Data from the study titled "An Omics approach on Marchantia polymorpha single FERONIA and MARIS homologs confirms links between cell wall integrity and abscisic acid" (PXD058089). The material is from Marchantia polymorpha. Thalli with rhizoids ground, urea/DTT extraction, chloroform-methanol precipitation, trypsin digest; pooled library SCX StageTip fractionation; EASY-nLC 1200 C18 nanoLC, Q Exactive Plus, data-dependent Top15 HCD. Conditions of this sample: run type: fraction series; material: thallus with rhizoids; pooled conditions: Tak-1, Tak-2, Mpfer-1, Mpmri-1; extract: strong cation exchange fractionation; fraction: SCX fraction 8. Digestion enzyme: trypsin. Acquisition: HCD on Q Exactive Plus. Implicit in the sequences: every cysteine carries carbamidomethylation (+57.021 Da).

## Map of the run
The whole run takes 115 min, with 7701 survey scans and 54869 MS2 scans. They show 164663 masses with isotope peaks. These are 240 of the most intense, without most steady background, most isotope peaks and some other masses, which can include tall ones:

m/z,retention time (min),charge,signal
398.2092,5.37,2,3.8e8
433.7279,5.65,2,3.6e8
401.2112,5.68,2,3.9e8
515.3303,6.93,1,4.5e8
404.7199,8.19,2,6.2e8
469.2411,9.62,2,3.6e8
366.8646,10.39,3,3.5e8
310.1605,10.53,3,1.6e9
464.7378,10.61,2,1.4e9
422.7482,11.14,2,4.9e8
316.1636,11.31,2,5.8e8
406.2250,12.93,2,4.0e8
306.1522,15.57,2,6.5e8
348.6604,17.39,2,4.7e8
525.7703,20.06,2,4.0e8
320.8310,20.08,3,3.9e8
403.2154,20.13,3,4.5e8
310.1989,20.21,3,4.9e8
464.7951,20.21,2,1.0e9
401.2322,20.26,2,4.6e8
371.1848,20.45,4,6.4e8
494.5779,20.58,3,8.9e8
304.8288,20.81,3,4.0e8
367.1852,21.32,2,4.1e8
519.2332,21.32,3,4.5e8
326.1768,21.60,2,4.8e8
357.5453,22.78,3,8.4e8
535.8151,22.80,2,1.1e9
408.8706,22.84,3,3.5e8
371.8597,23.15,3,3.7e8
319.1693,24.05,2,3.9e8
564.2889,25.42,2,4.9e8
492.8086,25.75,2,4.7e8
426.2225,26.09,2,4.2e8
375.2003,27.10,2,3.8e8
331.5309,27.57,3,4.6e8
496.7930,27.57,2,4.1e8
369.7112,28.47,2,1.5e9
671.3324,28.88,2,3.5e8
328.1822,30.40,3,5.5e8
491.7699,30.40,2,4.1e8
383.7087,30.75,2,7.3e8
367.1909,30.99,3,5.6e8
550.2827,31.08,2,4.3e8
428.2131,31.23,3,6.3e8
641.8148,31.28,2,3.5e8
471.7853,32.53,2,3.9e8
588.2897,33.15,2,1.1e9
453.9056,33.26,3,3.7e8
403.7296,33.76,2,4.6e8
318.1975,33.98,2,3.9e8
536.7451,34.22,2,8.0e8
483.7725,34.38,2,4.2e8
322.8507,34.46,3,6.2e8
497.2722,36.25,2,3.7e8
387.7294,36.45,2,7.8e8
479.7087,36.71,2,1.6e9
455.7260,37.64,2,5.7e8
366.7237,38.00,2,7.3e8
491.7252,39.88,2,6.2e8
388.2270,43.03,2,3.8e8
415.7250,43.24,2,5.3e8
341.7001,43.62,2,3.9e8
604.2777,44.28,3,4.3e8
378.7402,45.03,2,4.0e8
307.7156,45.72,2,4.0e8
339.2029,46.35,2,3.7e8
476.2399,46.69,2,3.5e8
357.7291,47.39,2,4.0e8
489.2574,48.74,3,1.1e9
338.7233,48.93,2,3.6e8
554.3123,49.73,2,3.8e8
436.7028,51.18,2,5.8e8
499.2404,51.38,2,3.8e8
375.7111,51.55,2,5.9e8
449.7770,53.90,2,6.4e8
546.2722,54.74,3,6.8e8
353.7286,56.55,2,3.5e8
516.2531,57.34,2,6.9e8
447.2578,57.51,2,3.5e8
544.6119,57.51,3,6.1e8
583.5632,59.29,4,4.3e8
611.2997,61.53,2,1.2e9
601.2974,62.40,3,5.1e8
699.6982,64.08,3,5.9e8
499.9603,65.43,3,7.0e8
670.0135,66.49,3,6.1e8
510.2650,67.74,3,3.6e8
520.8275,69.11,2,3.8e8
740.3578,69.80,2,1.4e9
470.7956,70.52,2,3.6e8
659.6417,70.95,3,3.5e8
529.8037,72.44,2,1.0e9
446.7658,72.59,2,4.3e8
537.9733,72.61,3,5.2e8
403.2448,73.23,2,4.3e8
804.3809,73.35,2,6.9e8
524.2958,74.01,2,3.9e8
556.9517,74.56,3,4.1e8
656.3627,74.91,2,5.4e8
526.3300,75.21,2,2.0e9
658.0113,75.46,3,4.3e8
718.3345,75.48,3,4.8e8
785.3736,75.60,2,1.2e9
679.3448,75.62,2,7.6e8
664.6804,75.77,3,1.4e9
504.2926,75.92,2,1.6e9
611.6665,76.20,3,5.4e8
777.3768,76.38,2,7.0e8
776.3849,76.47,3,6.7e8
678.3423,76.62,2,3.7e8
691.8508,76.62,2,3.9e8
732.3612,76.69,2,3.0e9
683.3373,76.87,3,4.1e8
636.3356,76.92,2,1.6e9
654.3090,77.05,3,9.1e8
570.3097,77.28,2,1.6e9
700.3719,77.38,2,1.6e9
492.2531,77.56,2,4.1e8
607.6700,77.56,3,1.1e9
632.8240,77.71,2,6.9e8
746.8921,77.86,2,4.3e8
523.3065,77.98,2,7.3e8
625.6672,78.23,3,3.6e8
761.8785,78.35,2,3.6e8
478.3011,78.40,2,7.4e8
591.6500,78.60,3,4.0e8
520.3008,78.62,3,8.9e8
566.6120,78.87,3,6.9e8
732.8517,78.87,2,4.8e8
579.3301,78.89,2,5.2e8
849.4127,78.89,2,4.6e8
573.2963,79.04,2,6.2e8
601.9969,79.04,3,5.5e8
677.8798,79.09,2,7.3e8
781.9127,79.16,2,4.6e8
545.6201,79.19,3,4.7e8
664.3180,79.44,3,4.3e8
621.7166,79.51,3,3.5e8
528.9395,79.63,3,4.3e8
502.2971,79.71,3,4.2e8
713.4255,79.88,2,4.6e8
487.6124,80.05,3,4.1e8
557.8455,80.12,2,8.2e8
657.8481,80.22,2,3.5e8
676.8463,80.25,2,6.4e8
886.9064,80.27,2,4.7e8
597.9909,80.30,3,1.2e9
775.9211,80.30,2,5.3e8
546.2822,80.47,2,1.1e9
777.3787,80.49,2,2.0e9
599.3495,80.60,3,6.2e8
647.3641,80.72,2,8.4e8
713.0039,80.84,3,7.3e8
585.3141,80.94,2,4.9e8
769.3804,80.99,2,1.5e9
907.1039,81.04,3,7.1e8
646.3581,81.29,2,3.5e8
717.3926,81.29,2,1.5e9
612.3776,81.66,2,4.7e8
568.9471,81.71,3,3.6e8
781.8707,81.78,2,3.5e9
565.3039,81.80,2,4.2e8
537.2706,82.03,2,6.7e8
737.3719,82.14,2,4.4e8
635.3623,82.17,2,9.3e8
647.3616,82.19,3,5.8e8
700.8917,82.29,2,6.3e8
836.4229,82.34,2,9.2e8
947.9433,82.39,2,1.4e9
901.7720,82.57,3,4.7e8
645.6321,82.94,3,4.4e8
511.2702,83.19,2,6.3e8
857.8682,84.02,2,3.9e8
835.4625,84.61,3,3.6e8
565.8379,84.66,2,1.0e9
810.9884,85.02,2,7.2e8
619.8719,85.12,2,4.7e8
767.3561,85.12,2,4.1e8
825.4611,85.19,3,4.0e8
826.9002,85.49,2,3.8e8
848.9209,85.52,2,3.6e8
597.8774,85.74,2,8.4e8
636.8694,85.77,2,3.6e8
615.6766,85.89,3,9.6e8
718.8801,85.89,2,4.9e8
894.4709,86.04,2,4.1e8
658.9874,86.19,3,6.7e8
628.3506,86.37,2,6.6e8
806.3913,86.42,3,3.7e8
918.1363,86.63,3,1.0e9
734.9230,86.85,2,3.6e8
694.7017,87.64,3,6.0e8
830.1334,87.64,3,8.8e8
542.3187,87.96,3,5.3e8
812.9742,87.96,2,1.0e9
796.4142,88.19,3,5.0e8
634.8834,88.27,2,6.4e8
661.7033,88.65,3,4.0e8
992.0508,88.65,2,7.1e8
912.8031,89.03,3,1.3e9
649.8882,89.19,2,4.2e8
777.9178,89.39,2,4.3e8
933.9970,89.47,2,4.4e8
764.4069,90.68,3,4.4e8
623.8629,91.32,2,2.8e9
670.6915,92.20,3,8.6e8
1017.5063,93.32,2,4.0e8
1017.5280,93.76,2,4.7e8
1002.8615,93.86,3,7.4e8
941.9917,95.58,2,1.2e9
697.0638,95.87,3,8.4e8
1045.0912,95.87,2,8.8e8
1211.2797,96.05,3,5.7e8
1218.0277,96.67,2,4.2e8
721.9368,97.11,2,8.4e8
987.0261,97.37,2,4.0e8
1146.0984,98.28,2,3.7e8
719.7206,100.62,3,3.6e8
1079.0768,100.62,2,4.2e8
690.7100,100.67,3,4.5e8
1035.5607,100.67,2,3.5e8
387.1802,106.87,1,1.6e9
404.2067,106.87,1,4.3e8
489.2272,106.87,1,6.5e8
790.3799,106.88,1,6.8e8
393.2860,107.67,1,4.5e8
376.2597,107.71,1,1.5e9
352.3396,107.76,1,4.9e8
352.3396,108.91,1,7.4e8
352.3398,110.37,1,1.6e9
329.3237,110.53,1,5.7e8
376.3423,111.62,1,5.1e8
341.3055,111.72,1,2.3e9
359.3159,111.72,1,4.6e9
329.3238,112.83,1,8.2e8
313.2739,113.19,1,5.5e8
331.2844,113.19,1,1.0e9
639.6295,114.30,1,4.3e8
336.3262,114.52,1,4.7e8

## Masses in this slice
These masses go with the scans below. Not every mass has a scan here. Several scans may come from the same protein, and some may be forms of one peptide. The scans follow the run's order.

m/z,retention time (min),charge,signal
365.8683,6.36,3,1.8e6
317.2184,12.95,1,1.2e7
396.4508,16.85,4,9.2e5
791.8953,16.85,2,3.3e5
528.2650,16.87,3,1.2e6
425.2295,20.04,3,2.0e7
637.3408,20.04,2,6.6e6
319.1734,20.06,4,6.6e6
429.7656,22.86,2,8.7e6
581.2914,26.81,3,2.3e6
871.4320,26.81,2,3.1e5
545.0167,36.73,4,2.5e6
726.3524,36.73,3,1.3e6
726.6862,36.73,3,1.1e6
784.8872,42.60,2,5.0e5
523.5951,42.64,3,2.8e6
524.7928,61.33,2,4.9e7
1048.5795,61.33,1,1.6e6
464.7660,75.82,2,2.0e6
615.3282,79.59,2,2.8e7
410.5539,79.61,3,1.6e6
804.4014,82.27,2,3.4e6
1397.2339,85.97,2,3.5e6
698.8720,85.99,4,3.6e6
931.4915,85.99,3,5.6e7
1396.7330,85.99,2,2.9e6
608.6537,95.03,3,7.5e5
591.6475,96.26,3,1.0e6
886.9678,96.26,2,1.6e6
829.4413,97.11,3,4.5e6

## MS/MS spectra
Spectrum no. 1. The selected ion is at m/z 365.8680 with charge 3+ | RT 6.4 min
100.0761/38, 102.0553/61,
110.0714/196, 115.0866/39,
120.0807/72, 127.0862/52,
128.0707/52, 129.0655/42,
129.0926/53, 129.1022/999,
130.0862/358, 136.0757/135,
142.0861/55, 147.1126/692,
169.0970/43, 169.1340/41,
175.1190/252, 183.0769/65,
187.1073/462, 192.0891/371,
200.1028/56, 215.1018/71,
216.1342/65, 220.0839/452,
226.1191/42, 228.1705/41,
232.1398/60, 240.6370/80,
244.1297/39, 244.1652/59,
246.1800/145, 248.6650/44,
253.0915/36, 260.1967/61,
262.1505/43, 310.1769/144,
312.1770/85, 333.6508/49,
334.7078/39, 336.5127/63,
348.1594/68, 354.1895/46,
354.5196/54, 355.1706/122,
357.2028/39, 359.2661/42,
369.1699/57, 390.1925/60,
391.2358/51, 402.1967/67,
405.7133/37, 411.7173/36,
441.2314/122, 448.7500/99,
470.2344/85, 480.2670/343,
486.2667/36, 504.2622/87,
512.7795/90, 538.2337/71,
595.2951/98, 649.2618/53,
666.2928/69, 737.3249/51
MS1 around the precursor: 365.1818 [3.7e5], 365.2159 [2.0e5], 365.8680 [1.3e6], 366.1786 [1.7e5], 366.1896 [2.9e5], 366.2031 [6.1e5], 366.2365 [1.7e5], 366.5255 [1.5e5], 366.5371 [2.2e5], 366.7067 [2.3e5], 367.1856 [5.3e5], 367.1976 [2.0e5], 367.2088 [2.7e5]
Identified fragments: y1 +K (147.1126); y2 +V (246.1800); y3 +I (359.2661); y4++ +H (248.6650); y6++ +RE (391.2358); y7++ +D (448.7500); y8++ +Q (512.7795); b2 +AQ (200.1028); b6 (737.3249); b6++ (369.1699); y1-H2O (129.1022); y1-NH3 (130.0862); y2-H2O (228.1705); y8-NH3++ (504.2622); b2-NH3 (183.0769); internal DREH (538.2337); immonium E (102.0553); immonium H (110.0714)
Ranking:
1. AQDREHIVK (confidence 0.99)
Source protein: DNA gyrase subunit A, chloroplastic/mitochondrial (AXG93_3218s1270, A0A176WHT3)

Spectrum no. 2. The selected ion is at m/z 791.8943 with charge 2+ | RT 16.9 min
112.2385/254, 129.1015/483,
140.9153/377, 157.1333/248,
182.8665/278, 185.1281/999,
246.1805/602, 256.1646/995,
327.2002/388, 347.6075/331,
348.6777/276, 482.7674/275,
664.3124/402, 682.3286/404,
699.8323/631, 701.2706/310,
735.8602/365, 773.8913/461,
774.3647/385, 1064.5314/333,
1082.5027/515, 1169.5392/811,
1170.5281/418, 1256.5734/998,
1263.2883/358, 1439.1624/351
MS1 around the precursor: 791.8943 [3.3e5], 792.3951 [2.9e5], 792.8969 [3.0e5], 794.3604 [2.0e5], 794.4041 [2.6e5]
Identified fragments: y2 +VK (246.1805); y10 (1082.5027); y11 +S (1169.5392); y12 +S (1256.5734); y13++ +A (664.3124); y14++ +A (699.8323); b2 +LA (185.1281); b3 +A (256.1646); b4 +A (327.2002); y1-H2O (129.1015); a2 (157.1333)
Ranking:
1. LAAASSSSSVSHHDVK (confidence 0.90)
Source protein: Homeobox domain-containing protein (AXG93_1923s1410, A0A176VF77)

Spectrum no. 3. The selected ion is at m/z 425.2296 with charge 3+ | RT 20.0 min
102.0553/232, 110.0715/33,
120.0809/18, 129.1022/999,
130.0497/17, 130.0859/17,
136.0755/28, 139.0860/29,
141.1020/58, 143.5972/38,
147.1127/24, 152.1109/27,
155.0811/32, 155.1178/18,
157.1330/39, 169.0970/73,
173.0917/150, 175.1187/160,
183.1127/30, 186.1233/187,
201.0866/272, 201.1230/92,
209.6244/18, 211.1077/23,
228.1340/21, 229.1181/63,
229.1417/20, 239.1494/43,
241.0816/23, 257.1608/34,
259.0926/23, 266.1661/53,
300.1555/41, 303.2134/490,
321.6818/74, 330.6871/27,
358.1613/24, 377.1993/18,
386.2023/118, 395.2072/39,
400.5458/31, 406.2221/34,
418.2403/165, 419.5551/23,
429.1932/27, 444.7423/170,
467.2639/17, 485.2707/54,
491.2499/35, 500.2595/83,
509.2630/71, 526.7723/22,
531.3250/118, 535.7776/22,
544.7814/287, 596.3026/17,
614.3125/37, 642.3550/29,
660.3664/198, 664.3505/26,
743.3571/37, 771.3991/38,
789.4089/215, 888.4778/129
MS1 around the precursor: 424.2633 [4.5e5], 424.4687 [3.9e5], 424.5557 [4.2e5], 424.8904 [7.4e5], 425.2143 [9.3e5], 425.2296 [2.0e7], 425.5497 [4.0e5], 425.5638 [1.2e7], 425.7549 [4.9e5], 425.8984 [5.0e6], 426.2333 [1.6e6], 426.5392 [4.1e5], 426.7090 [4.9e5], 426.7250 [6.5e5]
Identified fragments: y1 +R (175.1187); y2 +K (303.2134); y2++ (152.1109); y3 +D (418.2403); y3++ (209.6244); y4 +L (531.3250); y4++ (266.1661); y5 +E (660.3664); y5++ (330.6871); y6 +E (789.4089); y6++ (395.2072); y7 +V (888.4778); y7++ (444.7423); y8++ +E (509.2630); y9++ +A (544.7814); y10+++ +K (406.2221); b2 +GK (186.1233); b3 +A (257.1608); b4 +E (386.2023); b5 +V (485.2707); b6 +E (614.3125); b7 +E (743.3571); y2-NH3++ (143.5972); y5-H2O (642.3550); y5-H2O++ (321.6818); y6-H2O (771.3991); y8-H2O++ (500.2595); y9-H2O++ (535.7776); b2-NH3 (169.0970); b3-H2O (239.1494); b3-H2O++ (120.0809); b5-H2O (467.2639); b6-H2O (596.3026); p-NH3+++ (419.5551); internal AE-CO (173.0917); internal AE (201.0866); internal EV-CO (201.1230); internal EV-H2O (211.1077); internal EV (229.1181); internal EE-H2O (241.0816); internal EE (259.0926); internal AEV (300.1555); internal EVE (358.1613); immonium E (102.0553)
Ranking:
1. GKAEVEELDKR (confidence 0.99)
Source protein: DNA gyrase subunit A, chloroplastic/mitochondrial (AXG93_3218s1270, A0A176WHT3)

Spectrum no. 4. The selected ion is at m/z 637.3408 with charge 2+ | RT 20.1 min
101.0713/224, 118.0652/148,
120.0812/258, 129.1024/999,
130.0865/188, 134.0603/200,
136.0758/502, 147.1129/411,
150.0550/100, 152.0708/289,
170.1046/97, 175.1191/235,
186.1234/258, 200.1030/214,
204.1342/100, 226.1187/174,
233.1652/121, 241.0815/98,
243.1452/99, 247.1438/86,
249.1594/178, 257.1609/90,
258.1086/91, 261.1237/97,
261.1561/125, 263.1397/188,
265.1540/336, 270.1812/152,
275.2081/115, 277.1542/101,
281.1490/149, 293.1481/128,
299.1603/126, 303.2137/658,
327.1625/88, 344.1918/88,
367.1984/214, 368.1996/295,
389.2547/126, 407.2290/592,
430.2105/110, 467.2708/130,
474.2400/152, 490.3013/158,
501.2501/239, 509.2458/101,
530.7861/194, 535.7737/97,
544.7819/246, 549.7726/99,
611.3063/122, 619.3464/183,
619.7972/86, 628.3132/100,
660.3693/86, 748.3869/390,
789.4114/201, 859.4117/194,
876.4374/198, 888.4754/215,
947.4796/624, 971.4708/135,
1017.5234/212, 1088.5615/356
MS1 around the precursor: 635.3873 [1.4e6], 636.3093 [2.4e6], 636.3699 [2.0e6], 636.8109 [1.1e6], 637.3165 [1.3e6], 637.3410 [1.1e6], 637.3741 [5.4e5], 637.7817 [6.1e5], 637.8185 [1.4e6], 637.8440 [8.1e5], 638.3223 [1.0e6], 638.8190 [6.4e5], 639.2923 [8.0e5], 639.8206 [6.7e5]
Same neutral mass as scan 3, in a different charge state and at about the same time. Recurring here: that scan's b2, b3, y1, y2, y5, y6, y7 and y9++.
Identified fragments: y1 +R (175.1191); y2 +K (303.2137); y5 +ELD (660.3693); y6 +E (789.4114); y7 +V (888.4754); y8 +E (1017.5234); y9 +A (1088.5615); y9++ (544.7819); b2 +GK (186.1234); b3 +A (257.1609); b9 (971.4708); y9-H2O++ (535.7737)
Ranking:
1. GKAEVEELDKR (confidence 0.99)
Source protein: DNA gyrase subunit A, chloroplastic/mitochondrial (AXG93_3218s1270, A0A176WHT3)

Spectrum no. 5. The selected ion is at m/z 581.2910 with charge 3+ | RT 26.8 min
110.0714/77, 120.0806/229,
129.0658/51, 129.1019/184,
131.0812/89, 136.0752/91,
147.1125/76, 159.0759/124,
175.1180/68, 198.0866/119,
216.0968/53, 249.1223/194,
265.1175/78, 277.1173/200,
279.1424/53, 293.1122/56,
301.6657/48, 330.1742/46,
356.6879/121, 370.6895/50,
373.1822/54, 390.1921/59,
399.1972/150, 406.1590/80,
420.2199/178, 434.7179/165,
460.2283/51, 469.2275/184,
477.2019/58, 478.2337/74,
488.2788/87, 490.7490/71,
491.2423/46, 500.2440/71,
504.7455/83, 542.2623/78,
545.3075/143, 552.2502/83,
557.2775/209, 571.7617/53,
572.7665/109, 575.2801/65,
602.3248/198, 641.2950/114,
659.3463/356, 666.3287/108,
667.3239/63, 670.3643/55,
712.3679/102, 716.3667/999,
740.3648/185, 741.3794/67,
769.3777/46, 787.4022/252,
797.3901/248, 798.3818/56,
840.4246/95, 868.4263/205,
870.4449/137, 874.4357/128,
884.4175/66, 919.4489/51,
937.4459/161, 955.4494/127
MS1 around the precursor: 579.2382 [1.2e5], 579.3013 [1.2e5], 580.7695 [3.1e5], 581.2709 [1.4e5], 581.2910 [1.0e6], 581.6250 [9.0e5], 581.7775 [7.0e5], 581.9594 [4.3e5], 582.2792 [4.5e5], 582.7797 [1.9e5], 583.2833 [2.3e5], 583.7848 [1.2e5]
Identified fragments: y1 +K (147.1125); y6 (488.2788); y7 +G (545.3075); y8 +G (602.3248); y8++ (301.6657); y9 +G (659.3463); y9++ (330.1742); y10 +G (716.3667); y11 +A (787.4022); y12 +S (874.4357); b3 +TDR (373.1822); b7 (641.2950); b8 +V (740.3648); b8++ (370.6895); b9 +G (797.3901); b9++ (399.1972); b10 +A (868.4263); b10++ (434.7179); b11 +S (955.4494); b11++ (478.2337); b13++ +AG (542.2623); b21++ (798.3818); y1-H2O (129.1019); b9-H2O++ (390.1921); b11-H2O (937.4459); b11-H2O++ (469.2275); b12-H2O++ (504.7455); a8 (712.3679); a10 (840.4246); p-H2O+++ (575.2801); internal GA (129.0658); internal AS-CO (131.0812); internal AS (159.0759); internal GAS-H2O (198.0866); internal GAS (216.0968)
Ranking:
1. TDRPGGGVGASAGGGGGGGGLK (confidence 0.99)
Source protein: Homeobox domain-containing protein (AXG93_1923s1410, A0A176VF77)

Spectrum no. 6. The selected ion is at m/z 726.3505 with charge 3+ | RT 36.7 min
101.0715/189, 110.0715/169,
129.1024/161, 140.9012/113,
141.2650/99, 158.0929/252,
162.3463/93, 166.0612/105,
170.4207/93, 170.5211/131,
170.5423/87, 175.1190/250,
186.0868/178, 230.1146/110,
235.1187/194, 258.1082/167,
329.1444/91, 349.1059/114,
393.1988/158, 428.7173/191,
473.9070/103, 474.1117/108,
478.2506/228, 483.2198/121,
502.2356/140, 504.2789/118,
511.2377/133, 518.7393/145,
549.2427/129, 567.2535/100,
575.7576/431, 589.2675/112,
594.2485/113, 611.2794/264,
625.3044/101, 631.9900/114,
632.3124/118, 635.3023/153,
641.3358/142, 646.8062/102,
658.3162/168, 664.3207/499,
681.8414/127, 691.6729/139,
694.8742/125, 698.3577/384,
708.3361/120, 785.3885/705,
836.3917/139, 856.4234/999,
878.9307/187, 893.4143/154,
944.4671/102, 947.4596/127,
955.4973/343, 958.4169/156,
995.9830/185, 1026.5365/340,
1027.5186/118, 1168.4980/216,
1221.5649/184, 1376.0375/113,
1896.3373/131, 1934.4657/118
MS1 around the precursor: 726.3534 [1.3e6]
Identified fragments: y1 +R (175.1190); y4 +VTE (504.2789); y5 +H (641.3358); y6 +G (698.3577); y7 +S (785.3885); y7++ (393.1988); y8 +A (856.4234); y8++ (428.7173); y9 +V (955.4973); y9++ (478.2506); y10 +A (1026.5365); y17++ (878.9307); y18++ +H (947.4596); y19++ +P (995.9830); y19+++ (664.3207); b2 +NA (186.0868); b5 +PHE (549.2427); b9 (893.4143); b10++ +Q (511.2377); b11++ +E (575.7576); b12 +A (1221.5649); b12++ (611.2794); b10-H2O++ (502.2356); b11-NH3++ (567.2535); a2 (158.0929); internal TQ (230.1146); internal PH (235.1187); internal QE (258.1082); internal QEA (329.1444); immonium Q (101.0715); immonium H (110.0715)
Ranking:
1. NAPHEGSVTQEAVASGHVTER selected as M+1 (confidence 0.99)
Source protein: Homeobox domain-containing protein (AXG93_1923s1410, A0A176VF77)

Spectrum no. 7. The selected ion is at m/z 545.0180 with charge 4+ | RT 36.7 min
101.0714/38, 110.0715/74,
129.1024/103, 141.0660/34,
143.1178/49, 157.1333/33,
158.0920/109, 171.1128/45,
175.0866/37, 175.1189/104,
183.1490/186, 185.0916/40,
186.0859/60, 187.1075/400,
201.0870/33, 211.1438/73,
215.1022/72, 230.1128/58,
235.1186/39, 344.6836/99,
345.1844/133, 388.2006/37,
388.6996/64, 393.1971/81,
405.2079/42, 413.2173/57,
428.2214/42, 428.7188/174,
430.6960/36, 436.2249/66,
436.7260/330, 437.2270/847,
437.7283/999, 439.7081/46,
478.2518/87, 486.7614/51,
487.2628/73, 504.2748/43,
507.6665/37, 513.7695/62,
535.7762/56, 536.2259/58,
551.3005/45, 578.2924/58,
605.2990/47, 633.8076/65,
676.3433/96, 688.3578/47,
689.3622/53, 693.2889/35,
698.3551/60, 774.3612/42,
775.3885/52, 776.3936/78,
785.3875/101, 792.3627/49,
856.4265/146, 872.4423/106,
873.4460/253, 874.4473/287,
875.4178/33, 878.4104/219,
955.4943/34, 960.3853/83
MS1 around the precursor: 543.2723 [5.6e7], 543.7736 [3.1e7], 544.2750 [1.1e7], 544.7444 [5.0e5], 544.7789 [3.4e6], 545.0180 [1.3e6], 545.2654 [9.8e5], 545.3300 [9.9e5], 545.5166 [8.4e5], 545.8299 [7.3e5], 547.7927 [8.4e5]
Identified fragments: y1 +R (175.1189); y3 +TE (405.2079); y4 +V (504.2748); y6 +GH (698.3551); y7 +S (785.3875); y7++ (393.1971); y8 +A (856.4265); y8++ (428.7188); y9 +V (955.4943); y9++ (478.2518); y10++ +A (513.7695); y11++ +E (578.2924); b2 +NA (186.0859); b7 (693.2889); b8 +V (792.3627); y12-NH3++ (633.8076); b8-H2O (774.3612); a2 (158.0920); immonium Q (101.0714); immonium H (110.0715)
Ranking:
1. NAPHEGSVTQEAVASGHVTER selected as M+1 (confidence 0.99)
Source protein: Homeobox domain-containing protein (AXG93_1923s1410, A0A176VF77)

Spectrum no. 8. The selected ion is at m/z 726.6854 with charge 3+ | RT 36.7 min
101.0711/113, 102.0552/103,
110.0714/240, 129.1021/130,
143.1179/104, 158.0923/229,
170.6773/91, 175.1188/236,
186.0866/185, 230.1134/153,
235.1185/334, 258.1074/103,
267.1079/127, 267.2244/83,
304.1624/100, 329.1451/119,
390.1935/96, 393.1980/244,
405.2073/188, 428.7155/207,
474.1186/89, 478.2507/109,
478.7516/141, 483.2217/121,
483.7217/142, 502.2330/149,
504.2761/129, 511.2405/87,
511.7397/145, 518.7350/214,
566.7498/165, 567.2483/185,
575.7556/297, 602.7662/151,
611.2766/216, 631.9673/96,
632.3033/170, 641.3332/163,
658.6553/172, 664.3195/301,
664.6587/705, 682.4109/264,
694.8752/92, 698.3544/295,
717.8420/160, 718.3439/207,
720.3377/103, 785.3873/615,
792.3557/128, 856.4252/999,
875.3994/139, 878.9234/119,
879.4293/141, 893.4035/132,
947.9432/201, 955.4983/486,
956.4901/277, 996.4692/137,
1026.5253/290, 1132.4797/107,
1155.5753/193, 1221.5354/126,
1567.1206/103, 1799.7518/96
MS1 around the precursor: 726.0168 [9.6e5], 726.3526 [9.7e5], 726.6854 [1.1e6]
Identified fragments: y1 +R (175.1188); y2 +E (304.1624); y3 +T (405.2073); y4 +V (504.2761); y5 +H (641.3332); y6 +G (698.3544); y7 +S (785.3873); y7++ (393.1980); y8 +A (856.4252); y8++ (428.7155); y9 +V (955.4983); y9++ (478.2507); y10 +A (1026.5253); y11 +E (1155.5753); y17++ (878.9234); y18+++ +H (631.9673); y19+++ +P (664.3195); b2 +NA (186.0866); b8 (792.3557); b9 +T (893.4035); b10++ +Q (511.2405); b11++ +E (575.7556); b12 +A (1221.5354); b12++ (611.2766); b9-H2O (875.3994); b10-H2O++ (502.2330); b11-H2O++ (566.7498); b11-NH3++ (567.2483); b12-NH3++ (602.7662); a2 (158.0923); p-NH3+++ (720.3377); internal TQ (230.1134); internal PH (235.1185); internal QE (258.1074); internal HE (267.1079); internal QEA (329.1451); immonium Q (101.0711); immonium E (102.0552); immonium H (110.0714); y9++ 13C (478.7516); b10++ 13C (511.7397); y18+++ 13C (632.3033); y19+++ 13C (664.6587); y17++ 13C (879.4293)
Ranking:
1. NAPHEGSVTQEAVASGHVTER selected as M+2 (confidence 0.99)
Source protein: Homeobox domain-containing protein (AXG93_1923s1410, A0A176VF77)

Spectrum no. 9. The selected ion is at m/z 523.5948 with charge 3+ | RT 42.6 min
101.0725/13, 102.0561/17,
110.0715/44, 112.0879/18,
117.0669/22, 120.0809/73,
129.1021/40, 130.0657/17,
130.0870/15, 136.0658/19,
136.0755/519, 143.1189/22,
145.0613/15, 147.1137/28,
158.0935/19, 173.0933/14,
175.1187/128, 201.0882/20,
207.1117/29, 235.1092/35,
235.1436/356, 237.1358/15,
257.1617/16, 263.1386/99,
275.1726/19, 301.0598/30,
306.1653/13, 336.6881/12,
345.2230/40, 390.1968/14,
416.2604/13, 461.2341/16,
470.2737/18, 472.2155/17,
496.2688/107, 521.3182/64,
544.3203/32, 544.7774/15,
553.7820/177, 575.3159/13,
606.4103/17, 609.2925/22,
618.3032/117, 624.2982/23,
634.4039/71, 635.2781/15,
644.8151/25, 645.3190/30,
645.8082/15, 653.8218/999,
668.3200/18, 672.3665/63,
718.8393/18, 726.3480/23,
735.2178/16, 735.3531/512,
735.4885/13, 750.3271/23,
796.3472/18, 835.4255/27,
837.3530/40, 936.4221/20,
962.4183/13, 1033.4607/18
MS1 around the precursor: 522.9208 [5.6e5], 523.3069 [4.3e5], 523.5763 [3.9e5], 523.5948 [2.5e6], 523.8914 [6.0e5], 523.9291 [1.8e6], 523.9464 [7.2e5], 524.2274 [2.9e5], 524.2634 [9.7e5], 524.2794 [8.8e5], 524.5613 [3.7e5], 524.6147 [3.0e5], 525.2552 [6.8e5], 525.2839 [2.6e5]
Identified fragments: y1 +R (175.1187); y3 +AV (345.2230); y5 +TE (575.3159); y6 +P (672.3665); y6++ (336.6881); y7 +Y (835.4255); y8++ +R (496.2688); y9++ +D (553.7820); y10++ +E (618.3032); y11++ +A (653.8218); y12++ +Y (735.3531); b2 +VY (263.1386); y1-NH3 (158.0935); y2-NH3 (257.1617); y9-H2O++ (544.7774); y10-H2O++ (609.2925); y11-H2O++ (644.8151); y12-H2O++ (726.3480); a2 (235.1436); internal AE-CO (173.0933); internal AE (201.0882); internal YA-CO (207.1117); internal YA (235.1092); internal AEDR (472.2155); immonium E (102.0561); immonium R-NH3 (112.0879); immonium Y (136.0755); y11-H2O++ 13C (645.3190)
Ranking:
1. VYAEDRYPTEAVR (confidence 0.99)
Source protein: Homeobox domain-containing protein (AXG93_1923s1410, A0A176VF77)
Likely also present: RGPPLIVSGSDDGTAK, 3+, precursor 523.95. Ions: y1 (147.1137); b5 (521.3182); b6 (634.4039); y8 (750.3271); y9 (837.3530); y10 (936.4221)

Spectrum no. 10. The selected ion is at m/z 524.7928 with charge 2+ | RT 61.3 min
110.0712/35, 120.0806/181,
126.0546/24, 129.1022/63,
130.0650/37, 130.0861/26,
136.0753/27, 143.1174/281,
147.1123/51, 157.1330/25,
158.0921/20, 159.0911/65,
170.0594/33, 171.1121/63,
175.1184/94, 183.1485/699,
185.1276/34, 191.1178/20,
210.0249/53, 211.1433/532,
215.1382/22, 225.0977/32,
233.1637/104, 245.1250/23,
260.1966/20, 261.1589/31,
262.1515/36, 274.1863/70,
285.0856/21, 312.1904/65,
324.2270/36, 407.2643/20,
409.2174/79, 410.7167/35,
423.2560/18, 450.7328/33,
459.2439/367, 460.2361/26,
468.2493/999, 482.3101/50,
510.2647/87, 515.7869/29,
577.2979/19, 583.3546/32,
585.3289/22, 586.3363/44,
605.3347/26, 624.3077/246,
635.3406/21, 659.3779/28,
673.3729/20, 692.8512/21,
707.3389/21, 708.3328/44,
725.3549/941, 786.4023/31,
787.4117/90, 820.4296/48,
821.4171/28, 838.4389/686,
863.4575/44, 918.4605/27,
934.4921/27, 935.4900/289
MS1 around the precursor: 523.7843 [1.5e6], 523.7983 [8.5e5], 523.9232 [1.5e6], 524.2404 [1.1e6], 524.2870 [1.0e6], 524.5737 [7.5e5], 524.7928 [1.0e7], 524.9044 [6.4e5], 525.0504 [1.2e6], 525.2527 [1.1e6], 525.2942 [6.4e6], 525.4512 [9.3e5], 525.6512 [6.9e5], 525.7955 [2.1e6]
Identified fragments: y1 +R (175.1184); y2 +S (262.1515); y3 +F (409.2174); y4 +T (510.2647); y5 +N (624.3077); y6 +T (725.3549); y7 +L (838.4389); y8 +P (935.4900); y8++ (468.2493); b2 +LP (211.1433); b3 +L (324.2270); y1-NH3 (158.0921); y2-NH3 (245.1250); y6-H2O (707.3389); y6-NH3 (708.3328); y7-H2O (820.4296); y7-NH3 (821.4171); y7-H2O++ (410.7167); y8-NH3 (918.4605); y8-H2O++ (459.2439); b4-H2O (407.2643); a2 (183.1485); p-H2O++ (515.7869); internal LT (215.1382); internal PLT (312.1904); immonium F (120.0806)
Ranking:
1. LPLTNTFSR (confidence 0.99)
Source protein: Plastid lipid-associated protein/fibrillin conserved domain-containing protein (AXG93_4548s1220, A0A176W8V6)

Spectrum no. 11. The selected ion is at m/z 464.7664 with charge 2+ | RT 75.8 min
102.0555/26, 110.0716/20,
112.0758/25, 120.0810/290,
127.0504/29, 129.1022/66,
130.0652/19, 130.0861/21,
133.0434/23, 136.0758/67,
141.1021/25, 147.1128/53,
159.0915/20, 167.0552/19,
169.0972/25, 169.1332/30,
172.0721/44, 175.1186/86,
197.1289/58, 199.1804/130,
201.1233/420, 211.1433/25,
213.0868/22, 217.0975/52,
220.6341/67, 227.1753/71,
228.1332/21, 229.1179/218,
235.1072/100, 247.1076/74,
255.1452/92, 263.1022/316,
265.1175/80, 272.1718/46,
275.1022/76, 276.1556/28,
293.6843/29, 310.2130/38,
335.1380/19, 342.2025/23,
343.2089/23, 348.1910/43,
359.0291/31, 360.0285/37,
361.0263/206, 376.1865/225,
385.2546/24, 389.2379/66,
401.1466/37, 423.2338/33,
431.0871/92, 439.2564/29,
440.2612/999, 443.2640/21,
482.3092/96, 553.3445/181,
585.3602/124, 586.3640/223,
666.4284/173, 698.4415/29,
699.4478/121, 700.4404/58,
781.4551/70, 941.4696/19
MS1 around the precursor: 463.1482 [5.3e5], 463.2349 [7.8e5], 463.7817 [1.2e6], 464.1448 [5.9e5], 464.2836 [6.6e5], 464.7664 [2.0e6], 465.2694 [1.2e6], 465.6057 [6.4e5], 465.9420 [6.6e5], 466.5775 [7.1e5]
Identified fragments: y1 +R (175.1186); y2 +P (272.1718); y3 +A (343.2089); y4 +P (440.2612); y4++ (220.6341); y5 +L (553.3445); y6 +L (666.4284); y7 +D (781.4551); b2 +FD (263.1022); b3 +L (376.1865); y2-NH3 (255.1452); y4-NH3 (423.2338); a2 (235.1072); a3 (348.1910); internal PA-CO (141.1021); internal PA (169.0972); internal LL-CO (199.1804); internal DL-CO (201.1233); internal LP (211.1433); internal LL (227.1753); internal DL (229.1179); internal DLL (342.2025); internal DLLP (439.2564); immonium F (120.0810)
Ranking:
1. FDLLPAPR (confidence 0.99)
Source protein: Homeobox domain-containing protein (AXG93_1923s1410, A0A176VF77)

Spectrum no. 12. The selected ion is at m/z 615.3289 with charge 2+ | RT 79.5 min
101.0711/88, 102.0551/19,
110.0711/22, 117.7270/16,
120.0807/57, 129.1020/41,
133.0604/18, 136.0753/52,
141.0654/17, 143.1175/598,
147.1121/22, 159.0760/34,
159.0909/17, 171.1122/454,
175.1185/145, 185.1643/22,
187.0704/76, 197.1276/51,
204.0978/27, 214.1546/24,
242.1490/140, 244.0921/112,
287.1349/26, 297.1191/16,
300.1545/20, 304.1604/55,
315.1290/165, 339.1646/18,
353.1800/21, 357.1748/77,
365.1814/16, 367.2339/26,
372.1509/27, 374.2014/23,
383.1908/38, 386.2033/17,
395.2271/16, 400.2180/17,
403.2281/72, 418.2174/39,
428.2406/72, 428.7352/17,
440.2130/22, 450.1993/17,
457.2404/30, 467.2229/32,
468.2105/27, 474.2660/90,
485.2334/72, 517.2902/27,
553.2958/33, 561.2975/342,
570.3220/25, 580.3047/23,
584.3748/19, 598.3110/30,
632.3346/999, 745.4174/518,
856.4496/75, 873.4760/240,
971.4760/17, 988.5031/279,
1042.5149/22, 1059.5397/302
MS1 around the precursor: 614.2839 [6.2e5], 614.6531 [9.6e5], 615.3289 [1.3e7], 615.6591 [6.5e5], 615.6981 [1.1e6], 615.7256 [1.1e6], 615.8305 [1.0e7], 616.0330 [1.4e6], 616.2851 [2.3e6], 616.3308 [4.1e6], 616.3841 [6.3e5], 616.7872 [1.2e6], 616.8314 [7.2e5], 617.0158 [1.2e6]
Identified fragments: y1 +R (175.1185); y2 +E (304.1604); y3 +V (403.2281); y4 +A (474.2660); y5 +S (561.2975); y6 +A (632.3346); y7 +I (745.4174); y8 +Q (873.4760); y9 +D (988.5031); y10 +A (1059.5397); b2 +GI (171.1122); b3 +A (242.1490); b4 +D (357.1748); b5 +Q (485.2334); y2-NH3 (287.1349); y3-NH3 (386.2033); y4-NH3 (457.2404); y8-NH3 (856.4496); y8-H2O++ (428.2406); y9-NH3 (971.4760); y10-NH3 (1042.5149); b4-H2O (339.1646); b5-H2O (467.2229); b5-NH3 (468.2105); b6-H2O (580.3047); a2 (143.1175); a3 (214.1546); internal AS-H2O (141.0654); internal AS (159.0760); internal AD (187.0704); internal DQ (244.0921); internal IAD (300.1545); internal ADQ (315.1290); internal QIAS (400.2180); immonium Q (101.0711); immonium E (102.0551)
Ranking:
1. GIADQIASAVER (confidence 0.99)
Source protein: Plastid lipid-associated protein/fibrillin conserved domain-containing protein (AXG93_4548s1220, A0A176W8V6)

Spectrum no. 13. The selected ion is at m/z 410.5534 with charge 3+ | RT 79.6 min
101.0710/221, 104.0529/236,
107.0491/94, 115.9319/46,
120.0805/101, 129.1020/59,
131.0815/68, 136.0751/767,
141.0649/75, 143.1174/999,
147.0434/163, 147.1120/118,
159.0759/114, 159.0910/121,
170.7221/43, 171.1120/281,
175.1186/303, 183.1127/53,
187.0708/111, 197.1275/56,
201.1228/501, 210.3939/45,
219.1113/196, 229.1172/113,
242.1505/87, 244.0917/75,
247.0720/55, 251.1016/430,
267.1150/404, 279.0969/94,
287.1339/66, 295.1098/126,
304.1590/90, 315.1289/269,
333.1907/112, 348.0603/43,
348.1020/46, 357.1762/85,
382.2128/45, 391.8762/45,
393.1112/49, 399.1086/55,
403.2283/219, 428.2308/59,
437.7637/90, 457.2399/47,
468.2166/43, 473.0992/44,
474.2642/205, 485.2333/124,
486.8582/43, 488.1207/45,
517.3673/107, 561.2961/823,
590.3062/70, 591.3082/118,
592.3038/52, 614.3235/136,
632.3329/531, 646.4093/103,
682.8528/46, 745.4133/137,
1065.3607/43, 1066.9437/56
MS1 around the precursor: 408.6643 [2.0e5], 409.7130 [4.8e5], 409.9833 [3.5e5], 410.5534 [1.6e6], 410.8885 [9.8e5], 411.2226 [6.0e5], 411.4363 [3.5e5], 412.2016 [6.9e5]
The same neutral mass as scan 12, in a different charge state and at about the same time. The peaks in common include scan 12's b5, y1, y2, y3, y4, y5, y6 and y7.
Identified fragments: y1 +R (175.1186); y2 +E (304.1590); y3 +V (403.2283); y4 +A (474.2642); y5 +S (561.2961); y6 +A (632.3329); y7 +I (745.4133); b2 +GI (171.1120); b3 +A (242.1505); b4 +D (357.1762); b5 +Q (485.2333); y2-NH3 (287.1339); y4-NH3 (457.2399); y6-H2O (614.3235); y8-H2O++ (428.2308); a2 (143.1174); internal AS-CO (131.0815); internal AS-H2O (141.0649); internal AS (159.0759); internal AD (187.0708); internal VE-CO (201.1228); internal VE (229.1172); internal DQ (244.0917); internal ADQ (315.1289); immonium Q (101.0710)
Ranking:
1. GIADQIASAVER (confidence 0.99)
Source protein: Plastid lipid-associated protein/fibrillin conserved domain-containing protein (AXG93_4548s1220, A0A176W8V6)

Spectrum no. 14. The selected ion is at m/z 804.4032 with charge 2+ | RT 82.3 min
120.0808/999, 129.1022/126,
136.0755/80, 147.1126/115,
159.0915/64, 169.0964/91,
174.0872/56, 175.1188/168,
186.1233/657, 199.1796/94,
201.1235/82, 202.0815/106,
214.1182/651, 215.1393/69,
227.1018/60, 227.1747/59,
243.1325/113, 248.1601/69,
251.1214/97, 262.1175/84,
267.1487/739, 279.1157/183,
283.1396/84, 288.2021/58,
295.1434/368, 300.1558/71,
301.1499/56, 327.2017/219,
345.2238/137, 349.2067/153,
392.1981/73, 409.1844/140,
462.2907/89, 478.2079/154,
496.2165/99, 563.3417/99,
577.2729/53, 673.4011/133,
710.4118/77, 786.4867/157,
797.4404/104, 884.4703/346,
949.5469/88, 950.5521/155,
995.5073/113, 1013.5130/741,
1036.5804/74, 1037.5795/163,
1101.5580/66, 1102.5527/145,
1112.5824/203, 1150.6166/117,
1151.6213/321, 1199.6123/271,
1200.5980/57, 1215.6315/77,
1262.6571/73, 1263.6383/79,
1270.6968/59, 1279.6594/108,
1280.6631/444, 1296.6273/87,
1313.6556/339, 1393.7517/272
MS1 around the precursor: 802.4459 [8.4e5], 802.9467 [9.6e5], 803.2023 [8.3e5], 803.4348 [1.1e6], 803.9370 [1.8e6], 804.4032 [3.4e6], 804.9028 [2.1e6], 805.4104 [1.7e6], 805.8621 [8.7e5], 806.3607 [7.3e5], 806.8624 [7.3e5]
Identified fragments: y1 +K (147.1126); y2 +T (248.1601); y3 +T (349.2067); y4 +L (462.2907); y5 +T (563.3417); y6 +F (710.4118); y7 +S (797.4404); y8 +S (884.4703); y9 +E (1013.5130); y10 +V (1112.5824); y11 +S (1199.6123); y12 +N (1313.6556); b2 +FF (295.1434); b3 +N (409.1844); b4 +S (496.2165); y1-H2O (129.1022); y9-H2O (995.5073); y12-NH3 (1296.6273); b4-H2O (478.2079); b5-H2O (577.2729); a2 (267.1487); internal NS-CO (174.0872); internal NS (202.0815); internal TL (215.1393); internal FN (262.1175); internal NSV-H2O (283.1396); internal NSV (301.1499); immonium F (120.0808)
Ranking:
1. FFNSVESSFTLTTK (confidence 0.99)
Source protein: Plastid lipid-associated protein/fibrillin conserved domain-containing protein (AXG93_4548s1220, A0A176W8V6)

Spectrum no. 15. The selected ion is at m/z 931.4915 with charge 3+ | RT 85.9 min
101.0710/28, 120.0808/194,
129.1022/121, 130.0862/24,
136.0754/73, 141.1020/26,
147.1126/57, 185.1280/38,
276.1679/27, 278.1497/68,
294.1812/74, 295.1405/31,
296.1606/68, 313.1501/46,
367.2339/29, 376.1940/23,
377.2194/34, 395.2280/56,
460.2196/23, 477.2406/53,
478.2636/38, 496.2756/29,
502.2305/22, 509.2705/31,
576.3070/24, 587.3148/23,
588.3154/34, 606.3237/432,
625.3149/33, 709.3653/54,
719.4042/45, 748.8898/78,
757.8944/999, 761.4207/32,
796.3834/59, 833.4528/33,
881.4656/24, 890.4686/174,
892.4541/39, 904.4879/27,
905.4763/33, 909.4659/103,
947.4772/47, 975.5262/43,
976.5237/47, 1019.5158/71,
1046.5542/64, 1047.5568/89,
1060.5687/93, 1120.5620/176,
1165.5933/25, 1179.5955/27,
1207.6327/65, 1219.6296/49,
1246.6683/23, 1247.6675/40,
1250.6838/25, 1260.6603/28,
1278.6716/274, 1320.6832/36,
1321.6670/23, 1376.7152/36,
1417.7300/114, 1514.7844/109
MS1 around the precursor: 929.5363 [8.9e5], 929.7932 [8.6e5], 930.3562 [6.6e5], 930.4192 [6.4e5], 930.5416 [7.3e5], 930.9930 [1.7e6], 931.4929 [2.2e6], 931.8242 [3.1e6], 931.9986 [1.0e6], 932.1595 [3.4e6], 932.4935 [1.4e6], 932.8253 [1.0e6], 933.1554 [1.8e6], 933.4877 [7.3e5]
Identified fragments: y1 +K (147.1126); y2 +F (294.1812); y4 +SQ (509.2705); y5 +P (606.3237); y6 +I (719.4042); y7 +N (833.4528); y9 +EG (1019.5158); y10 +T (1120.5620); y11 +V (1219.6296); y12 +T (1320.6832); y13 +P (1417.7300); y13++ (709.3653); y14 +P (1514.7844); y14++ (757.8944); b6 (761.4207); b7 +E (890.4686); b8 +G (947.4772); b9 +L (1060.5687); b10 +F (1207.6327); b11 +A (1278.6716); y1-H2O (129.1022); y1-NH3 (130.0862); y2-H2O (276.1679); y5-H2O (588.3154); y14-H2O++ (748.8898); b11-H2O (1260.6603); a11 (1250.6838); internal PPT-H2O (278.1497); internal PSQ-H2O (295.1405); internal PPT (296.1606); internal PSQ (313.1501); internal PPTV (395.2280); internal PSQF (460.2196); internal PPTVT (496.2756); internal PPTVTE (625.3149); immonium Q (101.0710); immonium F (120.0808); immonium Y (136.0754)
Ranking:
1. LKEQYVEGLFAPPTVTEGNIPSQFK (confidence 0.99)
Source protein: Plastid lipid-associated protein/fibrillin conserved domain-containing protein (AXG93_4548s1220, A0A176W8V6)

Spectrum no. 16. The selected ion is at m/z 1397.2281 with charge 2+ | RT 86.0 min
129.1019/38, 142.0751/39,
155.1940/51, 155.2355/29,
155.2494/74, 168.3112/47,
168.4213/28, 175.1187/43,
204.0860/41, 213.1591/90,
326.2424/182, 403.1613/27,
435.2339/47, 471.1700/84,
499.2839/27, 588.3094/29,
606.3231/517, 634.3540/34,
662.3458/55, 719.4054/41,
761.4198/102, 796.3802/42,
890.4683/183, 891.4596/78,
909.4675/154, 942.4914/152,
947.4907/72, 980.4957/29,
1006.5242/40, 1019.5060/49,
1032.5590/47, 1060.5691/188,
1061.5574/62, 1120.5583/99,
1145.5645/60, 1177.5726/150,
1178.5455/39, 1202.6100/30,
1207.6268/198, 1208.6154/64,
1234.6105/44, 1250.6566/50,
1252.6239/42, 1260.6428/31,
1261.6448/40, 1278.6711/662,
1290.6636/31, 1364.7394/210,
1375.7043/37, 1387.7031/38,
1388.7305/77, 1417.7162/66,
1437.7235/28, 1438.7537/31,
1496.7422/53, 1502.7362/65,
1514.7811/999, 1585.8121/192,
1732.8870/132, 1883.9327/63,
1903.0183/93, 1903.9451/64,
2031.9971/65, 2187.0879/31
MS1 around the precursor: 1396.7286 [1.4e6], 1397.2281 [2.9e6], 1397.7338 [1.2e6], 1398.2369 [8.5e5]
Identified fragments: y5 (606.3231); y6 +I (719.4054); y9 +EGN (1019.5060); y10 +T (1120.5583); y13 +PTV (1417.7162); y14 +P (1514.7811); y15 +A (1585.8121); y16 +F (1732.8870); b4 (499.2839); b5 +Y (662.3458); b6 +V (761.4198); b7 +E (890.4683); b8 +G (947.4907); b9 +L (1060.5691); b10 +F (1207.6268); b11 +A (1278.6711); b12 +P (1375.7043); b18++ (980.4957); y1-H2O (129.1019); y5-H2O (588.3094); y11-NH3 (1202.6100); b11-H2O (1260.6428); b11-NH3 (1261.6448); a5 (634.3540); p-H2O++ (1387.7031)
Ranking:
1. LKEQYVEGLFAPPTVTEGNIPSQFK selected as M+1 (confidence 0.99)
Source protein: Plastid lipid-associated protein/fibrillin conserved domain-containing protein (AXG93_4548s1220, A0A176W8V6)

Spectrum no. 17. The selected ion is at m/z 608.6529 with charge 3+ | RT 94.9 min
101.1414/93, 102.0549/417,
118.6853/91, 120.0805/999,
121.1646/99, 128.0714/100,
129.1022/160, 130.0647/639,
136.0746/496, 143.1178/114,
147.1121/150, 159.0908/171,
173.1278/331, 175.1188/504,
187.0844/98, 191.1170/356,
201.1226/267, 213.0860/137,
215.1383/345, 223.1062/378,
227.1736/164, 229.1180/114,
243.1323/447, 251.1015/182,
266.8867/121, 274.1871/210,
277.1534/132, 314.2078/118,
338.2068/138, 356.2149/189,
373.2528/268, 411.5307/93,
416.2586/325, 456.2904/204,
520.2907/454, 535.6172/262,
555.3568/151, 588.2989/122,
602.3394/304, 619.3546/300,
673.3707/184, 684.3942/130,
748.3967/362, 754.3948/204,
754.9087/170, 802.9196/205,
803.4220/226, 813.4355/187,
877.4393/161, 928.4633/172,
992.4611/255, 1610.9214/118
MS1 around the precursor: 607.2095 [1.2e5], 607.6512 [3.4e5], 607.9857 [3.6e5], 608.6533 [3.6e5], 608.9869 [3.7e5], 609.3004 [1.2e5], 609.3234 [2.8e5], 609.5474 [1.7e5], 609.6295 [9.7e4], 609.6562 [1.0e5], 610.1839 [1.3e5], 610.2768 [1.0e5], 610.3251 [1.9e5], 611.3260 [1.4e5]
Identified fragments: y1 +R (175.1188); y2 +V (274.1871); y3 +V (373.2528); y4 +M[+15.9949] (520.2907); y5 +V (619.3546); y6 +E (748.3967); y7 +E (877.4393); y8 +D (992.4611); b2 +EL (243.1323); b3 +L (356.2149); y4-CH4SO (456.2904); y5-CH4SO (555.3568); y6-CH4SO (684.3942); y7-CH4SO (813.4355); y8-CH4SO (928.4633); b3-H2O (338.2068); a1 (102.0549); a2 (215.1383); internal LIS (314.2078); immonium Y (136.0746)
Ranking:
1. ELLISYLDEEVM[+15.9949]VVR (confidence 0.99)
Source protein: Plastid lipid-associated protein/fibrillin conserved domain-containing protein (AXG93_4548s1220, A0A176W8V6)

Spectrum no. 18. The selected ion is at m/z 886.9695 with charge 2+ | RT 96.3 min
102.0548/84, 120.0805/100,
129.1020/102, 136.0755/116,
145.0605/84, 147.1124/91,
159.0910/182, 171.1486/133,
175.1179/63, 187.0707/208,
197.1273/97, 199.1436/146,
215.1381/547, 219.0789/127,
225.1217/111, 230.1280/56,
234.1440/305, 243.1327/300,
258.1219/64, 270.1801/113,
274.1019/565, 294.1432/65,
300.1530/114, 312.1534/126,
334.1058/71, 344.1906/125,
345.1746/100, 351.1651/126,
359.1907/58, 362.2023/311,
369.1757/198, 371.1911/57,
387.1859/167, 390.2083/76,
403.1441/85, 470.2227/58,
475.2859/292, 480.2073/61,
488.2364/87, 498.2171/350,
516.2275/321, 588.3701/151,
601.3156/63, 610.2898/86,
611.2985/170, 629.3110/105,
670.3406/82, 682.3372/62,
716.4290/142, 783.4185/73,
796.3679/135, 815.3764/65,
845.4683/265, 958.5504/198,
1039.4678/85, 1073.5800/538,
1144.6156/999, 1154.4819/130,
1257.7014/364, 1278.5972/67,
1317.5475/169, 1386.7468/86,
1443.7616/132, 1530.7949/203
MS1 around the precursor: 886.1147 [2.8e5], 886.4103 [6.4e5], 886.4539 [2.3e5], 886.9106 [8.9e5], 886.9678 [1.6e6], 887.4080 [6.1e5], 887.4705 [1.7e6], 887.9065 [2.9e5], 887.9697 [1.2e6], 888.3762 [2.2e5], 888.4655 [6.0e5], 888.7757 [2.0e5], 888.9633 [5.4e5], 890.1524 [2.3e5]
Identified fragments: y1 +K (147.1124); y2 +S (234.1440); y3 +Q (362.2023); y4 +L (475.2859); y5 +L (588.3701); y6 +Q (716.4290); y7 +E (845.4683); y8 +L (958.5504); y9 +D (1073.5800); y10 +A (1144.6156); y11 +I (1257.7014); y12 +E (1386.7468); y13 +G (1443.7616); y14 +S (1530.7949); b2 +EL (243.1327); b4 +SG (387.1859); b5 +E (516.2275); b6 +I (629.3110); b8 +AD (815.3764); y1-H2O (129.1020); y3-H2O (344.1906); y3-NH3 (345.1746); b2-H2O (225.1217); b3-H2O (312.1534); b4-H2O (369.1757); b5-H2O (498.2171); b6-H2O (611.2985); b7-H2O (682.3372); a1 (102.0548); a2 (215.1381); a4 (359.1907); a5 (488.2364); a6 (601.3156); internal SG (145.0605); internal GE (187.0707); internal SGE (274.1019); internal GEI (300.1530); internal LEQ (371.1911)
Ranking:
1. ELSGEIADLEQLLQSK (confidence 0.99)
Source protein: DNA gyrase subunit A, chloroplastic/mitochondrial (AXG93_3218s1270, A0A176WHT3)

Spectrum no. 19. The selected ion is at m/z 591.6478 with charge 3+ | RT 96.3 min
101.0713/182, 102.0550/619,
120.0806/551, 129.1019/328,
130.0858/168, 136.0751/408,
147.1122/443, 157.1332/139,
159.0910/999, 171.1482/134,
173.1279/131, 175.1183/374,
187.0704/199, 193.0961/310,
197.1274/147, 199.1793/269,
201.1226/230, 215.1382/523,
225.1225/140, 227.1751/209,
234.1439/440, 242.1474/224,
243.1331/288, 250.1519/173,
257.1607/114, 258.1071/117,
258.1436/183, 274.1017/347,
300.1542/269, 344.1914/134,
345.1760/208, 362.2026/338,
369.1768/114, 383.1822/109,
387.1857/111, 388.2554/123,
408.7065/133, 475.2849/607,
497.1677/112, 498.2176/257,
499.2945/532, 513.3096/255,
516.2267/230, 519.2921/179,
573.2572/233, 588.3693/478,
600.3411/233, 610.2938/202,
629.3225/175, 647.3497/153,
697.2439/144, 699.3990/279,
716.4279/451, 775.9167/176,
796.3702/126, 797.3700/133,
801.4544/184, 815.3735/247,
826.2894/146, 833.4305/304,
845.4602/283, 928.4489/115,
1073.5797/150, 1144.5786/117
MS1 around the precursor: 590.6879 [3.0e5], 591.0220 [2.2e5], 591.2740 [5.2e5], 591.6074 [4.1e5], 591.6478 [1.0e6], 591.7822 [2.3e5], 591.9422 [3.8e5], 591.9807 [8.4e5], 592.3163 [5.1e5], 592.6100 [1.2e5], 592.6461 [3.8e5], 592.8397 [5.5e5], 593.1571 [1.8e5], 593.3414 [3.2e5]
The same neutral mass as scan 18, at another charge and at about the same time. Shared peaks include scan 18's b8, y1, y2, y3, y4, y5, y6 and y9.
Identified fragments: y1 +K (147.1122); y2 +S (234.1439); y3 +Q (362.2026); y4 +L (475.2849); y5 +L (588.3693); y6 +Q (716.4279); y9 +DLE (1073.5797); b2 +EL (243.1331); b4 +SG (387.1857); b5 +E (516.2267); b8 +IAD (815.3735); y1-H2O (129.1019); y1-NH3 (130.0858); y3-H2O (344.1914); y3-NH3 (345.1760); y6-NH3 (699.3990); b2-H2O (225.1225); b4-H2O (369.1768); b5-H2O (498.2176); b8-H2O (797.3700); a1 (102.0550); a2 (215.1382); internal LS-CO (173.1279); internal GE (187.0704); internal LL-CO (199.1793); internal LS (201.1226); internal LL (227.1751); internal QL (242.1474); internal EQ (258.1071); internal LSG (258.1436); internal SGE (274.1017); internal GEI (300.1542); immonium Q (101.0713)
Ranking:
1. ELSGEIADLEQLLQSK (confidence 0.99)
Source protein: DNA gyrase subunit A, chloroplastic/mitochondrial (AXG93_3218s1270, A0A176WHT3)
Likely also present: M[+15.9949]ADYAEELWQMLQK, 3+, precursor 591.27. Ions: y3 (388.2554); b4 (497.1677); y4 (519.2921); y5 (647.3497); b6 (697.2439); b7 (826.2894); y6 (833.4305)

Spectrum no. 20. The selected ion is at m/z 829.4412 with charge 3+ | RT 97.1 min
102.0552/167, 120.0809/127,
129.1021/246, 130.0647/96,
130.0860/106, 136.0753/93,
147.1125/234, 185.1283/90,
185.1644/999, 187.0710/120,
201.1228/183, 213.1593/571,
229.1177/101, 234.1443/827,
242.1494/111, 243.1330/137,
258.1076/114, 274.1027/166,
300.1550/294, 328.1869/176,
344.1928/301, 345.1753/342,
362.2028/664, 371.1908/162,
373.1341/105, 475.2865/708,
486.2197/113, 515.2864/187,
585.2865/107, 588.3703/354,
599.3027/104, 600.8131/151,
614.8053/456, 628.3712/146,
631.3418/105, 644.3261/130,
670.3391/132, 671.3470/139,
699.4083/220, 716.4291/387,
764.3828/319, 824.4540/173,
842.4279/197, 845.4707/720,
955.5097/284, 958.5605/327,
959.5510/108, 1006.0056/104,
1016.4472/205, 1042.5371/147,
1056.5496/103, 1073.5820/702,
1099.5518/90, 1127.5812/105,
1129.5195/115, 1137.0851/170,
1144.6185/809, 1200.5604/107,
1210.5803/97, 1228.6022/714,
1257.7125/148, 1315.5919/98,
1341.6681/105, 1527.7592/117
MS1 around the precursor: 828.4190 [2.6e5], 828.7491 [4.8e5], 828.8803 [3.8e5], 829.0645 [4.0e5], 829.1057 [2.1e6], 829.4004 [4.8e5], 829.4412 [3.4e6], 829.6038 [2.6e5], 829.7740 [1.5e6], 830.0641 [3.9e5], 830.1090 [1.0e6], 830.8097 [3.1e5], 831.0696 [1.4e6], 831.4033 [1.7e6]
Identified fragments: y1 +K (147.1125); y2 +S (234.1443); y3 +Q (362.2028); y4 +L (475.2865); y5 +L (588.3703); y6 +Q (716.4291); y7 +E (845.4707); y8 +L (958.5605); y9 +D (1073.5820); y10 +A (1144.6185); y11 +I (1257.7125); y20++ (1137.0851); b2 +LV (213.1593); b3 +D (328.1869); b5 +EQ (585.2865); b7 +KE (842.4279); b8 +L (955.5097); b9 +S (1042.5371); b10 +G (1099.5518); b11 +E (1228.6022); b11++ (614.8053); b12++ +I (671.3470); b14 +AD (1527.7592); b14++ (764.3828); b18++ (1006.0056); y1-H2O (129.1021); y1-NH3 (130.0860); y3-H2O (344.1928); y3-NH3 (345.1753); y6-NH3 (699.4083); y9-NH3 (1056.5496); a2 (185.1644); internal IA (185.1283); internal GE (187.0710); internal LS (201.1228); internal DL (229.1177); internal QL (242.1494); internal EL (243.1330); internal EQ (258.1076); internal SGE (274.1027); internal GEI (300.1550); internal LEQ (371.1908); internal DEQ (373.1341); internal DLEQ (486.2197); immonium E (102.0552)
Ranking:
1. LVDEQKELSGEIADLEQLLQSK selected as M+1 (confidence 0.99)
Source protein: DNA gyrase subunit A, chloroplastic/mitochondrial (AXG93_3218s1270, A0A176WHT3)

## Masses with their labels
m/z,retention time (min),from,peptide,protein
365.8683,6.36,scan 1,AQDREHIVK,"DNA gyrase subunit A, chloroplastic/mitochondrial (A0A176WHT3)"
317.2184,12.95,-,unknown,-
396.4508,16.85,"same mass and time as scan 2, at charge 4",LAAASSSSSVSHHDVK,Homeobox domain-containing protein (A0A176VF77)
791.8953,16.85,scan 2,LAAASSSSSVSHHDVK,Homeobox domain-containing protein (A0A176VF77)
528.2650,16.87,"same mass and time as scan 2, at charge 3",LAAASSSSSVSHHDVK,Homeobox domain-containing protein (A0A176VF77)
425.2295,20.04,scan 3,GKAEVEELDKR,"DNA gyrase subunit A, chloroplastic/mitochondrial (A0A176WHT3)"
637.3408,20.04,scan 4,GKAEVEELDKR,"DNA gyrase subunit A, chloroplastic/mitochondrial (A0A176WHT3)"
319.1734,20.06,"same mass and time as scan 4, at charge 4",GKAEVEELDKR,"DNA gyrase subunit A, chloroplastic/mitochondrial (A0A176WHT3)"
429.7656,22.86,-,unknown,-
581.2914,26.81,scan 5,TDRPGGGVGASAGGGGGGGGLK,Homeobox domain-containing protein (A0A176VF77)
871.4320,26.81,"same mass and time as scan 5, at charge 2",TDRPGGGVGASAGGGGGGGGLK,Homeobox domain-containing protein (A0A176VF77)
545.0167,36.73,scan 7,NAPHEGSVTQEAVASGHVTER selected as M+1,Homeobox domain-containing protein (A0A176VF77)
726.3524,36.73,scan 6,NAPHEGSVTQEAVASGHVTER selected as M+1,Homeobox domain-containing protein (A0A176VF77)
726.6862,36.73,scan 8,NAPHEGSVTQEAVASGHVTER selected as M+2,Homeobox domain-containing protein (A0A176VF77)
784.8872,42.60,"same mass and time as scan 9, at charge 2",VYAEDRYPTEAVR,Homeobox domain-containing protein (A0A176VF77)
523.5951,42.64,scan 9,VYAEDRYPTEAVR,Homeobox domain-containing protein (A0A176VF77)
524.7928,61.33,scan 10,LPLTNTFSR,Plastid lipid-associated protein/fibrillin conserved domain-containing protein (A0A176W8V6)
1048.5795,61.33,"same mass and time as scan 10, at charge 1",LPLTNTFSR,Plastid lipid-associated protein/fibrillin conserved domain-containing protein (A0A176W8V6)
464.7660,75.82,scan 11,FDLLPAPR,Homeobox domain-containing protein (A0A176VF77)
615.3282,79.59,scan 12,GIADQIASAVER,Plastid lipid-associated protein/fibrillin conserved domain-containing protein (A0A176W8V6)
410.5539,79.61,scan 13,GIADQIASAVER,Plastid lipid-associated protein/fibrillin conserved domain-containing protein (A0A176W8V6)
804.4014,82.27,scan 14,FFNSVESSFTLTTK,Plastid lipid-associated protein/fibrillin conserved domain-containing protein (A0A176W8V6)
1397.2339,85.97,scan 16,LKEQYVEGLFAPPTVTEGNIPSQFK selected as M+1,Plastid lipid-associated protein/fibrillin conserved domain-containing protein (A0A176W8V6)
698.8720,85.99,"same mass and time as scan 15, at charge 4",LKEQYVEGLFAPPTVTEGNIPSQFK,Plastid lipid-associated protein/fibrillin conserved domain-containing protein (A0A176W8V6)
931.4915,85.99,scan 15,LKEQYVEGLFAPPTVTEGNIPSQFK,Plastid lipid-associated protein/fibrillin conserved domain-containing protein (A0A176W8V6)
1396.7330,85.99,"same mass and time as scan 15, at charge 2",LKEQYVEGLFAPPTVTEGNIPSQFK,Plastid lipid-associated protein/fibrillin conserved domain-containing protein (A0A176W8V6)
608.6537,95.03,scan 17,ELLISYLDEEVM[+15.9949]VVR,Plastid lipid-associated protein/fibrillin conserved domain-containing protein (A0A176W8V6)
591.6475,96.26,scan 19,ELSGEIADLEQLLQSK,"DNA gyrase subunit A, chloroplastic/mitochondrial (A0A176WHT3)"
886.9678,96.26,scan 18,ELSGEIADLEQLLQSK,"DNA gyrase subunit A, chloroplastic/mitochondrial (A0A176WHT3)"
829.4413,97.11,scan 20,LVDEQKELSGEIADLEQLLQSK selected as M+1,"DNA gyrase subunit A, chloroplastic/mitochondrial (A0A176WHT3)"

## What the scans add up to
- Scans 1, 3, 4, 18, 19 and 20: 4 peptides of DNA gyrase subunit A, chloroplastic/mitochondrial (AXG93_3218s1270, A0A176WHT3). These scans cover residues 381-391, 511-519 and 578-599 of its 990 residues.
- Scans 2, 5, 6, 7, 8, 9 and 11: 5 peptides of Homeobox domain-containing protein (AXG93_1923s1410, A0A176VF77). These scans cover residues 220-232, 276-297, 516-523, 1339-1359 and 1462-1477 of its 2073 residues.
- Scans 10, 12, 13, 14, 15, 16 and 17: 5 peptides of Plastid lipid-associated protein/fibrillin conserved domain-containing protein (AXG93_4548s1220, A0A176W8V6). These scans cover residues 190-203, 212-248 and 263-286 of its 316 residues.